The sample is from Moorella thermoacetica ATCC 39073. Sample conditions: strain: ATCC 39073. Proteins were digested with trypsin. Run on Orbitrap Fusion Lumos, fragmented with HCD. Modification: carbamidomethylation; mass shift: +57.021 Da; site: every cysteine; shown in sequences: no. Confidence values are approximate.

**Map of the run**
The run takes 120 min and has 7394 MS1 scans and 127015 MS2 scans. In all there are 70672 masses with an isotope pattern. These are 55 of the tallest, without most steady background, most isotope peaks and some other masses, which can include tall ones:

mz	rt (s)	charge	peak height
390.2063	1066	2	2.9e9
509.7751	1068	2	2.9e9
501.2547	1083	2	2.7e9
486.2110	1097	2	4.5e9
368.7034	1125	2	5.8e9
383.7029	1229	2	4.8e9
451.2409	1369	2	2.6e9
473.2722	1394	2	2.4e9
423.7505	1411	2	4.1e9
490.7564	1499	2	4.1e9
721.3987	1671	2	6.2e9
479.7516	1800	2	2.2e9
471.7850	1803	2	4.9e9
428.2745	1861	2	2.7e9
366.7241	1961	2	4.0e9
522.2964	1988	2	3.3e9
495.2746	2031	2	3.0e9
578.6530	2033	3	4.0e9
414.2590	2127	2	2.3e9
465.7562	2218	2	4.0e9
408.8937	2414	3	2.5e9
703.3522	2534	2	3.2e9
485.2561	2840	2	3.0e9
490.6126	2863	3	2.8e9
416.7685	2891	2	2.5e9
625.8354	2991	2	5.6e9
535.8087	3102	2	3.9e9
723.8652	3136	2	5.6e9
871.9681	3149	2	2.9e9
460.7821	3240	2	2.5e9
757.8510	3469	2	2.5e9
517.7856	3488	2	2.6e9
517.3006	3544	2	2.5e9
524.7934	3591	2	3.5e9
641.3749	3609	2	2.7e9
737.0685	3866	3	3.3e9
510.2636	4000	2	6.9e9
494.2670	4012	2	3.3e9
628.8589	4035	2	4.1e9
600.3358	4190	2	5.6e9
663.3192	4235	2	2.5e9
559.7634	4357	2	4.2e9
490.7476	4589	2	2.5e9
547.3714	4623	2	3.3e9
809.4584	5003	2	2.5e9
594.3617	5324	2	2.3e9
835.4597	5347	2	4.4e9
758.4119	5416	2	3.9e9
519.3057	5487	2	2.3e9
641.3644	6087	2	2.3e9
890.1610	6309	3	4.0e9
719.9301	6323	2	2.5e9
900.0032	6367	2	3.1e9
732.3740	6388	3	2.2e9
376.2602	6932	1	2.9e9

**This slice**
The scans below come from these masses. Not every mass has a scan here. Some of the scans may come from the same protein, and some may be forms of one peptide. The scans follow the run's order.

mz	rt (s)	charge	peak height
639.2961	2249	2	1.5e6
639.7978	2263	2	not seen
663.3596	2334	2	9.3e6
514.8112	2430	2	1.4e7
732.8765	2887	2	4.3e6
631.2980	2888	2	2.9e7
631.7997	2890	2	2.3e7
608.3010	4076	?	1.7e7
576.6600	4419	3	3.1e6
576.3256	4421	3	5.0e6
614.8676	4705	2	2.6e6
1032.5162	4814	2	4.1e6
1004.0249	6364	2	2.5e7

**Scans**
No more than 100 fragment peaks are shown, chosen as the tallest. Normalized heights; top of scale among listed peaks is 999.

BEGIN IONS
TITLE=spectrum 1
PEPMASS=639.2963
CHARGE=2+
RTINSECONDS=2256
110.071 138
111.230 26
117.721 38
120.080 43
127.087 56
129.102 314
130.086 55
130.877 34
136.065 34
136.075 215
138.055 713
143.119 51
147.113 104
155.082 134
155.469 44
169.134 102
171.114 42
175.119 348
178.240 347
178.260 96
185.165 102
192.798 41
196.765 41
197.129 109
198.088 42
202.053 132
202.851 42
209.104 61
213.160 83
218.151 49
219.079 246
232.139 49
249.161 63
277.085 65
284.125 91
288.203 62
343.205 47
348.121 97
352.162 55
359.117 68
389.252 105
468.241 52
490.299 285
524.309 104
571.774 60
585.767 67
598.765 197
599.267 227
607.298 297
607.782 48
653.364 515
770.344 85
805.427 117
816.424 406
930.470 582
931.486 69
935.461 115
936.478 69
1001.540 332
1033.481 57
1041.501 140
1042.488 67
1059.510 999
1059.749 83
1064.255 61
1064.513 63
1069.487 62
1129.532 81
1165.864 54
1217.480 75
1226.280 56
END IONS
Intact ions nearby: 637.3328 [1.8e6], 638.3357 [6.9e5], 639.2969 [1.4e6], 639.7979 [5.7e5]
Ranking: {"AM(ox)ENYYTTIR": "99%"}
Source protein: uroporphyrinogen-III C-methyltransferase (Moth_1248, Q2RJ27)
Annotated peaks:
1059.510 → y8
930.470 → y7
653.364 → y5
816.424 → y6
175.119 → y1
607.298 → precursor-CH4SO^2
490.299 → y4
219.079 → b2
136.075 → immonium Y
1041.501 → y8-H2O
155.082 → b2-CH4SO
389.252 → y3
348.121 → b3
284.125 → b3-CH4SO
1042.488 → y8-NH3
277.085 → internal-M(ox)E
288.203 → y2

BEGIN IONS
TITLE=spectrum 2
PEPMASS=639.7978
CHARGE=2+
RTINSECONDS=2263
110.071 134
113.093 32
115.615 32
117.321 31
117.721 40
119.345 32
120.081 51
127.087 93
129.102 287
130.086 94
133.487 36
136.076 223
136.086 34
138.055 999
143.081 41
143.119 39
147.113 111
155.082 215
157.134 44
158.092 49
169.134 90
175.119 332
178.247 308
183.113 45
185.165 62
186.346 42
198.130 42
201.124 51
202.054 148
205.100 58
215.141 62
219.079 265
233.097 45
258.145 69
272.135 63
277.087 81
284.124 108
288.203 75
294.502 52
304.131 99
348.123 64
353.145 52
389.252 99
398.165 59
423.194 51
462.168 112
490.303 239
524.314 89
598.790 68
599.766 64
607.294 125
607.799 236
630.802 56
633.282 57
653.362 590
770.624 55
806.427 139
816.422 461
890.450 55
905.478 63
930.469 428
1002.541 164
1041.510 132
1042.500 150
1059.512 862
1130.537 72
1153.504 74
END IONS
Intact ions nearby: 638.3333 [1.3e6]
Ranking: {"AM(ox)ENYYTTIR picked at isotope +1": "99%"}
Source protein: uroporphyrinogen-III C-methyltransferase (Moth_1248, Q2RJ27)
Annotated peaks:
1059.512 → y8
653.362 → y5
816.422 → y6
930.469 → y7
175.119 → y1
219.079 → b2
490.303 → y4
607.799 → precursor-CH4SO^2 13C
136.076 → immonium Y
155.082 → b2-CH4SO
1041.510 → y8-H2O
607.294 → precursor-CH4SO^2
462.168 → b4
284.124 → b3-CH4SO
389.252 → y3
277.087 → internal-M(ox)E
288.203 → y2
348.123 → b3
215.141 → internal-TI
398.165 → b4-CH4SO
158.092 → y1-NH3

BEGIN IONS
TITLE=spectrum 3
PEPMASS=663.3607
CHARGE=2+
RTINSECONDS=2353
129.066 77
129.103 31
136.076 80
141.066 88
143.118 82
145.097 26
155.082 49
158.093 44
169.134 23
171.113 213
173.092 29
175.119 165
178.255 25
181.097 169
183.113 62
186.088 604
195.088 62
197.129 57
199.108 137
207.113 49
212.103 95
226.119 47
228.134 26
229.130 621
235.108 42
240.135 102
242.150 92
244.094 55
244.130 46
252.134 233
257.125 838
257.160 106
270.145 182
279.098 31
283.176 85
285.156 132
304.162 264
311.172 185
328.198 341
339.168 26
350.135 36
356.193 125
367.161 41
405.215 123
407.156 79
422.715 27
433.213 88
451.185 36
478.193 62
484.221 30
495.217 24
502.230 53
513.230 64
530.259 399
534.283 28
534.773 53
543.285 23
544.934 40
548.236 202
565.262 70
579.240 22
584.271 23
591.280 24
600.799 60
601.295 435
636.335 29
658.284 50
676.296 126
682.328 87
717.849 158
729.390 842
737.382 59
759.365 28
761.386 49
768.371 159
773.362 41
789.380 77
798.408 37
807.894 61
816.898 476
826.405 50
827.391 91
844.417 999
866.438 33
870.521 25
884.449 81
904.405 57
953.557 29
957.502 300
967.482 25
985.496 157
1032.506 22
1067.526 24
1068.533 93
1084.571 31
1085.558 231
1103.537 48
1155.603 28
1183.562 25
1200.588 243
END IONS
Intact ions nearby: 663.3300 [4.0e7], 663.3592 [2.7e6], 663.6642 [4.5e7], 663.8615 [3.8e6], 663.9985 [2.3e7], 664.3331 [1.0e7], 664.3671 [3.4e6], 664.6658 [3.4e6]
Ranking: {"VAAVTFTSSSTVR": "90%"}
Source protein: uroporphyrinogen-III C-methyltransferase (Moth_1248, Q2RJ27)
Annotated peaks:
171.113 → b2
175.119 → y1
985.496 → y9
257.160 → y2-NH3
242.150 → b3
143.118 → a2
884.449 → y8
737.382 → y7
158.093 → y1-NH3
866.438 → y8-H2O
1084.571 → y10
636.335 → y6
1155.603 → y11
967.482 → y9-H2O
Likely interfering peptide: AGGAVPTAYDQIDKAPEER (3+), giving b2 129.066, b3 186.088, b4 257.125, y2 304.162, b5 356.193, y4 530.259, y5 601.295, y6 729.390, y7 844.417, y8 957.502, y9 1085.558, y10 1200.588

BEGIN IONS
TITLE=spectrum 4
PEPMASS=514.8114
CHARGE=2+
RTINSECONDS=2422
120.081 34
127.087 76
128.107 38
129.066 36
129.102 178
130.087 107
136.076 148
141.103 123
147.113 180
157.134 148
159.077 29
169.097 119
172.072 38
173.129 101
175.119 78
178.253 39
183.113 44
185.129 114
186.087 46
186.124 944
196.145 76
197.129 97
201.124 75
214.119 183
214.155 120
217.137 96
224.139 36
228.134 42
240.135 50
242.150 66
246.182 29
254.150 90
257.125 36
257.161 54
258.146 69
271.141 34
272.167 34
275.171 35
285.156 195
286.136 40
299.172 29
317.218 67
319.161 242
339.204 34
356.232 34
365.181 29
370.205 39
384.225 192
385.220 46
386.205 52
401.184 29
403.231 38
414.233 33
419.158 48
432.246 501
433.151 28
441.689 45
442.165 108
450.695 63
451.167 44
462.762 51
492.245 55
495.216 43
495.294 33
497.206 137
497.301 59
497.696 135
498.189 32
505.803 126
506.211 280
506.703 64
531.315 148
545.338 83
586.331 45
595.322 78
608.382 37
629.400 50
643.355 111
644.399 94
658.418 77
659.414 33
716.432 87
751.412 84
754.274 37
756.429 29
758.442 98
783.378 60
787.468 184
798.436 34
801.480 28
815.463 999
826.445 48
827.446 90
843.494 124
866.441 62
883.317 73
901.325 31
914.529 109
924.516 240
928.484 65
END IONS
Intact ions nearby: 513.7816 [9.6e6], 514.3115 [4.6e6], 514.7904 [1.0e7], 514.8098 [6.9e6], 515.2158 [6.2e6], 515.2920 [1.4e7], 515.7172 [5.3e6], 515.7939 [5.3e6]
Ranking: {"QIASLLQQK": "90%"}
Source protein: Endolytic murein transglycosylase (mltG, Q2RI00)
Annotated peaks:
787.468 → y7
147.113 → y1
129.102 → y1-H2O
505.803 → precursor-H2O^2
214.155 → a2
130.087 → y1-NH3
716.432 → y6
258.146 → y2-NH3
242.150 → b2
257.161 → y2-H2O
386.205 → y3-NH3
629.400 → y5
385.220 → y3-H2O
403.231 → y3
608.382 → b6-H2O
224.139 → b2-H2O
275.171 → y2
495.294 → b5-H2O
Likely interfering peptide: LAGQIIDAVK (2+), giving b2 185.129, y2 246.182, y3 317.218, y4 432.246, y6 658.418, y8 843.494, y9 914.529

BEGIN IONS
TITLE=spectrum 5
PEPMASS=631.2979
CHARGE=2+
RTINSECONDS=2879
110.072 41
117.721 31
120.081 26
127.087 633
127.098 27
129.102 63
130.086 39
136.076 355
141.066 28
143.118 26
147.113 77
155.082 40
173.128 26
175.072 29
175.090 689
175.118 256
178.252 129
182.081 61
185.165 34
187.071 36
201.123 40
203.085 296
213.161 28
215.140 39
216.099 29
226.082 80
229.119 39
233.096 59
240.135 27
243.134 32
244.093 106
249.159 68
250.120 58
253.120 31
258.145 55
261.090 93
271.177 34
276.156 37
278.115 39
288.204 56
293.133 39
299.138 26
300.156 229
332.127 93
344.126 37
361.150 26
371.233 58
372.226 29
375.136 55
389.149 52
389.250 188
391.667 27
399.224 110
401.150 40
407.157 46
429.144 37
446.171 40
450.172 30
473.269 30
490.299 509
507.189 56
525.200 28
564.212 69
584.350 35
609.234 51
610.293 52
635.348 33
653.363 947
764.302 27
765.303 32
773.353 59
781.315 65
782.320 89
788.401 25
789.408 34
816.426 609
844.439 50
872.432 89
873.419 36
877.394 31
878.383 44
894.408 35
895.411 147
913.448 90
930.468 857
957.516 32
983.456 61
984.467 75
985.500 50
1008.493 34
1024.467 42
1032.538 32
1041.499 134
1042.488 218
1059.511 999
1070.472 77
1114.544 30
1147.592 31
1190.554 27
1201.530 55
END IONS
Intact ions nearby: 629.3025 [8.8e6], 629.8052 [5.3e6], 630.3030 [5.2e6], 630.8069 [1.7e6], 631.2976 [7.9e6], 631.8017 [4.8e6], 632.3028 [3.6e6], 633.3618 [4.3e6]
Against scan 1, this peptide measures about 16.00 Da lighter. Recurring here: scan 1's y1, y2, y3, y4, y5, y6, y7 and y8. Moved by the same mass: that scan's b2 to 203.085, b3 to 332.127.
Ranking: {"AMENYYTTIR": "99%"}
Source protein: uroporphyrinogen-III C-methyltransferase (Moth_1248, Q2RJ27)
Annotated peaks:
1059.511 → y8
653.363 → y5
930.468 → y7
175.090 → a2
816.426 → y6
490.299 → y4
136.076 → immonium Y
203.085 → b2
175.118 → y1
1042.488 → y8-NH3
389.250 → y3
1041.499 → y8-H2O
244.093 → internal-EN
261.090 → internal-ME
332.127 → b3
913.448 → y7-NH3
226.082 → internal-EN-H2O
233.096 → internal-ME-CO
250.120 → internal-NY-CO
288.204 → y2
375.136 → internal-MEN
389.149 → internal-ENY-H2O
609.234 → b5
407.157 → internal-ENY
446.171 → b4
278.115 → internal-NY
215.140 → internal-TI
429.144 → b4-NH3
271.177 → y2-NH3
635.348 → y5-H2O
473.269 → y4-NH3
372.226 → y3-NH3
216.099 → internal-EN-CO
1190.554 → y9

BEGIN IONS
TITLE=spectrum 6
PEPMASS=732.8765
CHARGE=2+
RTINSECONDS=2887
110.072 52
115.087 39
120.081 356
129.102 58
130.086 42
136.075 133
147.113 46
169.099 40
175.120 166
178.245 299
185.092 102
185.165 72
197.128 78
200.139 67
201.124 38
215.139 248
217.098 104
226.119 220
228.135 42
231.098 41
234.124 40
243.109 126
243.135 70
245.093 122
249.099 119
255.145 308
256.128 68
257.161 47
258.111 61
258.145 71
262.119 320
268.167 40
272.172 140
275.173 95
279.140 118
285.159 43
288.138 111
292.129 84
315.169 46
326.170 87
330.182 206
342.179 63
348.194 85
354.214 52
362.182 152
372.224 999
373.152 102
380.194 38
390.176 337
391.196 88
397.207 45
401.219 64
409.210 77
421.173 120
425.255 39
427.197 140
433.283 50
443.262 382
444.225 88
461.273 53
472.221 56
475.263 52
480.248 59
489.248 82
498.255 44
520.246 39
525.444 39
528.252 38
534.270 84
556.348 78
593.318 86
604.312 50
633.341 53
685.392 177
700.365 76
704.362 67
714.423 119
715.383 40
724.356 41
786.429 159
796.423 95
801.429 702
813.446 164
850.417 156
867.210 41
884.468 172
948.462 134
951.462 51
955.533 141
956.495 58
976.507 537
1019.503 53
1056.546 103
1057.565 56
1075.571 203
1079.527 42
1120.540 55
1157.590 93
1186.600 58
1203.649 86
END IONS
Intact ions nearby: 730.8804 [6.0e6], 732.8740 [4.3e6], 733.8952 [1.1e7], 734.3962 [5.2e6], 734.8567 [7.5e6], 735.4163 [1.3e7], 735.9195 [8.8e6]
Ranking: {"FNQVYQEIAPQK": "99%"}
Source protein: Endolytic murein transglycosylase (mltG, Q2RI00)
Annotated peaks:
372.224 → y3
976.507 → y8
443.262 → y4
120.081 → immonium F
390.176 → b3
262.119 → b2
215.139 → internal-EI-CO
226.119 → internal-PQ
1075.571 → y9
685.392 → y6
813.446 → y7
362.182 → a3
136.075 → immonium Y
243.109 → internal-NQ
245.093 → b2-NH3
421.173 → internal-YQE
373.152 → b3-NH3
275.173 → y2
796.423 → y7-NH3
391.196 → internal-QVY
593.318 → y10-H2O^2
1203.649 → y10
292.129 → internal-YQ
489.248 → b4
556.348 → y5
258.145 → y2-NH3
243.135 → internal-EI
200.139 → internal-QV-CO
342.179 → internal-NQV
258.111 → internal-QE
480.248 → y8-NH3^2
1186.600 → y10-NH3
129.102 → y1-H2O
472.221 → b4-NH3
1057.565 → y9-H2O
354.214 → y3-H2O
257.161 → y2-H2O
147.113 → y1
130.086 → y1-NH3
228.135 → internal-QV
724.356 → precursor-NH3^2
169.099 → internal-AP
234.124 → a2

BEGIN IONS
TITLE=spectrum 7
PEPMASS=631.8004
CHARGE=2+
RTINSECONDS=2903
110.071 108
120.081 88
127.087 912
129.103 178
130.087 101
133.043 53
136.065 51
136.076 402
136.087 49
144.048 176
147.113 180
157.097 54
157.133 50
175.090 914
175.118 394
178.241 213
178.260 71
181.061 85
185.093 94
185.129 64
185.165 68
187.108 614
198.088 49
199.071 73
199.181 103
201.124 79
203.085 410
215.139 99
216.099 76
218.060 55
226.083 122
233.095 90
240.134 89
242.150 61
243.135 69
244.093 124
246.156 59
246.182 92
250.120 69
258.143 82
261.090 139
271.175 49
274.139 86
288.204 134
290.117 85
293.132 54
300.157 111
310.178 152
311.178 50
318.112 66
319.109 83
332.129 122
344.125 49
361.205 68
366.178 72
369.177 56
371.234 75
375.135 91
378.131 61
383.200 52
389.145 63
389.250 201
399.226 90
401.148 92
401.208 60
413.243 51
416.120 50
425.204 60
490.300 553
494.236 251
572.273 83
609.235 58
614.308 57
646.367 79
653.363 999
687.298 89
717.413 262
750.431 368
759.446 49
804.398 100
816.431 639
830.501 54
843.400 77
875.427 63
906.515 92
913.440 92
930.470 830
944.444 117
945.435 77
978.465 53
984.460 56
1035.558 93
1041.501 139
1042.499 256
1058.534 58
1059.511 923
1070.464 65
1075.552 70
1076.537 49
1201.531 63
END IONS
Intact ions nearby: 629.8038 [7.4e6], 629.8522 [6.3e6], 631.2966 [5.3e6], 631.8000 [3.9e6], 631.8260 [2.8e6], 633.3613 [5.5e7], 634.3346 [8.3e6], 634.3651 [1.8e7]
Ranking: {"AMENYYTTIR picked at isotope +1": "99%"}
Source protein: uroporphyrinogen-III C-methyltransferase (Moth_1248, Q2RJ27)
Annotated peaks:
653.363 → y5
1059.511 → y8
175.090 → a2
930.470 → y7
816.431 → y6
490.300 → y4
203.085 → b2
136.076 → immonium Y
175.118 → y1
1042.499 → y8-H2O 13C
389.250 → y3
261.090 → internal-ME
1041.501 → y8-H2O
288.204 → y2
244.093 → internal-EN
332.129 → b3
226.083 → internal-EN-H2O
215.139 → internal-TI
913.440 → y7-NH3
375.135 → internal-MEN
233.095 → internal-ME-CO
216.099 → internal-EN-CO
609.235 → b5
271.175 → y2-NH3

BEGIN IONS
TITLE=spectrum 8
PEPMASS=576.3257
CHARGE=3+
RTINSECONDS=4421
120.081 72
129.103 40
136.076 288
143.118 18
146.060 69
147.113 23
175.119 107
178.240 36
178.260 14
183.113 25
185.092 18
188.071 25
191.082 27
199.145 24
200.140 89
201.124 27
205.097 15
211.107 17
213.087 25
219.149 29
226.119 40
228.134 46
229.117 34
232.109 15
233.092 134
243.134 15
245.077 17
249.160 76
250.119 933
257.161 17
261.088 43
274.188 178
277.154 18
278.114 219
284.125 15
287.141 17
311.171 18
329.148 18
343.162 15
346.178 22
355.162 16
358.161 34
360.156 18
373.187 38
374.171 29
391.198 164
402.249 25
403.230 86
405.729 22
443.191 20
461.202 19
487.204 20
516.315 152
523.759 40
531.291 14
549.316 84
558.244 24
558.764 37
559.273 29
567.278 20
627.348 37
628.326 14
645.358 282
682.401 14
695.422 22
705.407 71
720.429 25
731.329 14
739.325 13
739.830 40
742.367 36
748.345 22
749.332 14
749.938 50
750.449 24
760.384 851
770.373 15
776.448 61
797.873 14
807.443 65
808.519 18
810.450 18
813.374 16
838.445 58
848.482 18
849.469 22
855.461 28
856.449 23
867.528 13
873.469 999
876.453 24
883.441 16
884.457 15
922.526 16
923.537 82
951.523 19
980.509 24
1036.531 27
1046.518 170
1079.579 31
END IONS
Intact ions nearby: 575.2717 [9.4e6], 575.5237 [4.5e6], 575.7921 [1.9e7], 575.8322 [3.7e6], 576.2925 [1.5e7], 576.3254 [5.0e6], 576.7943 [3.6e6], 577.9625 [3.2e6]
Ranking: {"LDNERPLIAGVFINR": "90%"}
Source protein: Endolytic murein transglycosylase (mltG, Q2RI00)
Annotated peaks:
175.119 → y1
549.316 → y4
923.537 → a8
120.081 → immonium F
705.407 → y6
807.443 → y14^2
776.448 → y7
838.445 → b7
749.938 → y13^2
229.117 → b2
1079.579 → b10
201.124 → a2
402.249 → y3
951.523 → b8
810.450 → a7
211.107 → b2-H2O
343.162 → b3
531.291 → b10-H2O^2
Likely interfering peptide: NYLDELEVR (2+), giving y2 274.188, b2 278.114, b3 391.198, y3 403.230, y4 516.315, y5 645.358, y6 760.384, y7 873.469, y8 1036.531

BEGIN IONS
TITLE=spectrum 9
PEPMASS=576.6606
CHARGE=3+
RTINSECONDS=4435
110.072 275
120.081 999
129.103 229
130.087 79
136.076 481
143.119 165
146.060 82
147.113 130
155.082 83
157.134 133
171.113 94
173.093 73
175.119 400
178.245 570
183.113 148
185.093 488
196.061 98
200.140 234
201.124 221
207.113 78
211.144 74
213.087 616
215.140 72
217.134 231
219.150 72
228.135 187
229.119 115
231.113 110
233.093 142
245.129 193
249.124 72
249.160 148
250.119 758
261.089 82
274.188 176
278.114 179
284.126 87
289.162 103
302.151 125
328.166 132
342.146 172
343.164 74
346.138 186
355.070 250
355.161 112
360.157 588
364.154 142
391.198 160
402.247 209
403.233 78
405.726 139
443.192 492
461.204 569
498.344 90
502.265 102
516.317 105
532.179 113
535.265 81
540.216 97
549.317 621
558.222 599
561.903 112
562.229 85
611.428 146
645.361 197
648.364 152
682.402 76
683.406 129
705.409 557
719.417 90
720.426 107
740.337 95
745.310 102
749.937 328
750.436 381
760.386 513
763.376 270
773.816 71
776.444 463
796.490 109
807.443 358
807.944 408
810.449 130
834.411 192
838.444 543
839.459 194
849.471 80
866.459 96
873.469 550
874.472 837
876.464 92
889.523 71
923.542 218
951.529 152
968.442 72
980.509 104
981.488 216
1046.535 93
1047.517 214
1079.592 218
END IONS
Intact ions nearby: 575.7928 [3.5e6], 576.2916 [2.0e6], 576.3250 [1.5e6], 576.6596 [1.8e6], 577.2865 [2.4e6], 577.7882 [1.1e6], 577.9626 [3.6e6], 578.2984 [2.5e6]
Ranking: {"LDNERPLIAGVFINR picked at isotope +1": "99%"}
Source protein: Endolytic murein transglycosylase (mltG, Q2RI00)
Annotated peaks:
120.081 → immonium F
549.317 → y4
705.409 → y6
838.444 → b7
776.444 → y7
807.944 → y14^2 13C
175.119 → y1
750.436 → y13^2 13C
807.443 → y14^2
749.937 → y13^2
201.124 → a2
1079.592 → b10
402.247 → y3
228.135 → internal-AGV
951.529 → b8
810.449 → a7
229.119 → b2
289.162 → y2
343.164 → b3
889.523 → y8

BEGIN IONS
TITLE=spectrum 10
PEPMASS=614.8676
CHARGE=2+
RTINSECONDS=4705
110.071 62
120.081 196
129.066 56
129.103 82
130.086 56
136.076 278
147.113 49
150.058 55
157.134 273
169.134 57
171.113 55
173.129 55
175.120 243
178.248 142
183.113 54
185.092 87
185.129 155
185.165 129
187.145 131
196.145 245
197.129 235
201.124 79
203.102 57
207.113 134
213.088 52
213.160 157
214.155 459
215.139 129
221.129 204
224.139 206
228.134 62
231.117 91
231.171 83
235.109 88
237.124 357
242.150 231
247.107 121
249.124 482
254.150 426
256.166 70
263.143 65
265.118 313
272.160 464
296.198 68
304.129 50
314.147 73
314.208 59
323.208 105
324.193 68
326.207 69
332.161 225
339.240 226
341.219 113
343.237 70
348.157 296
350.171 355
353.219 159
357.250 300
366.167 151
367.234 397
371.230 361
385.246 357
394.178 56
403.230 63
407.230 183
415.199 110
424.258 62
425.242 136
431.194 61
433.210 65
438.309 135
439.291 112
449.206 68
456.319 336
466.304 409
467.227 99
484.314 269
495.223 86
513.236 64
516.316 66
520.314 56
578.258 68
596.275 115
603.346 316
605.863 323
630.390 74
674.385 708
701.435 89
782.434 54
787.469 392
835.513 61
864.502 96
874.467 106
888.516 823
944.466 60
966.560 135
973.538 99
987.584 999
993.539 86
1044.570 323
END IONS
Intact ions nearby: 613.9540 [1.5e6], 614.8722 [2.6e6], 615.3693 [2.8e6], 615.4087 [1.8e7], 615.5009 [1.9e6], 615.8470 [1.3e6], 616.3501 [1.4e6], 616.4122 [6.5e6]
Ranking: {"QIVTLASIVER": "99%"}
Source protein: Endolytic murein transglycosylase (mltG, Q2RI00)
Annotated peaks:
987.584 → y9
888.516 → y8
674.385 → y6
272.160 → internal-LAS
214.155 → a2
254.150 → internal-LAS-H2O
787.469 → y7
371.230 → internal-ASIV
385.246 → internal-VTLA
605.863 → precursor-H2O^2
603.346 → y5
175.120 → y1
242.150 → b2
224.139 → b2-H2O
425.242 → b4-NH3
341.219 → b3
323.208 → b3-H2O
324.193 → b3-NH3
296.198 → internal-IVT-H2O
516.316 → y4
403.230 → y3
424.258 → b4-H2O
314.208 → internal-IVT

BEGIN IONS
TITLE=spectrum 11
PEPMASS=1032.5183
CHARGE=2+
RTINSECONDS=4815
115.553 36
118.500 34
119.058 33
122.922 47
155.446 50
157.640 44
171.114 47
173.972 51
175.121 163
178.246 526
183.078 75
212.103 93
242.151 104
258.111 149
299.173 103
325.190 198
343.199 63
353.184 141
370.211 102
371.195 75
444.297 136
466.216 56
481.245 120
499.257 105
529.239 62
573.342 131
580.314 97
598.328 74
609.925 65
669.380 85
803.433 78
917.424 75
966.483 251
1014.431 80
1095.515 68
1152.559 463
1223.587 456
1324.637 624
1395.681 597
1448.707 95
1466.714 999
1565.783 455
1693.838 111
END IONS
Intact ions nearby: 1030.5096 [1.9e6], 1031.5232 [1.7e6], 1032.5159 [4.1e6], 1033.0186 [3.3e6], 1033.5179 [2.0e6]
Ranking: {"EAGLQVAATAGEYTEEGLVR": "99%"}
Source protein: uroporphyrinogen-III C-methyltransferase (Moth_1248, Q2RJ27)
Annotated peaks:
1466.714 → y14
1324.637 → y12
1395.681 → y13
1152.559 → y10
1223.587 → y11
1565.783 → y15
966.483 → y8
175.121 → y1
258.111 → b3
353.184 → b4-H2O
444.297 → y4
573.342 → y5
481.245 → b5-H2O
1693.838 → y16
499.257 → b5
242.151 → internal-LQ
299.173 → internal-GLQ
370.211 → internal-AGLQ
580.314 → b6-H2O
1448.707 → y14-H2O
803.433 → y7
183.078 → b2-H2O
371.195 → b4
598.328 → b6
1095.515 → y9
343.199 → a4
171.114 → internal-GL

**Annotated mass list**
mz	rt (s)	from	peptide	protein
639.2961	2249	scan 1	AM(ox)ENYYTTIR	uroporphyrinogen-III C-methyltransferase (Q2RJ27)
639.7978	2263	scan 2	AM(ox)ENYYTTIR picked at isotope +1	uroporphyrinogen-III C-methyltransferase (Q2RJ27)
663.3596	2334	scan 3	VAAVTFTSSSTVR	uroporphyrinogen-III C-methyltransferase (Q2RJ27)
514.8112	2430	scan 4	QIASLLQQK	mltG
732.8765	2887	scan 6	FNQVYQEIAPQK	mltG
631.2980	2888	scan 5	AMENYYTTIR	uroporphyrinogen-III C-methyltransferase (Q2RJ27)
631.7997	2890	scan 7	AMENYYTTIR picked at isotope +1	uroporphyrinogen-III C-methyltransferase (Q2RJ27)
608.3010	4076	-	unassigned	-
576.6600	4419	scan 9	LDNERPLIAGVFINR picked at isotope +1	mltG
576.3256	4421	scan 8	LDNERPLIAGVFINR	mltG
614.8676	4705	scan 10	QIVTLASIVER	mltG
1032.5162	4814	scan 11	EAGLQVAATAGEYTEEGLVR	uroporphyrinogen-III C-methyltransferase (Q2RJ27)
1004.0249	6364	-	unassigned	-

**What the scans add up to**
- Scans 1, 2, 3, 5, 7 and 11: 3 peptides of uroporphyrinogen-III C-methyltransferase (Moth_1248, Q2RJ27). These scans cover residues 435-447 and 479-508 of its 520 residues.
- Scans 4, 6, 8, 9 and 10: 4 peptides of Endolytic murein transglycosylase (mltG, Q2RI00). These scans cover residues 136-144, 203-214, 224-234 and 238-252 of its 352 residues.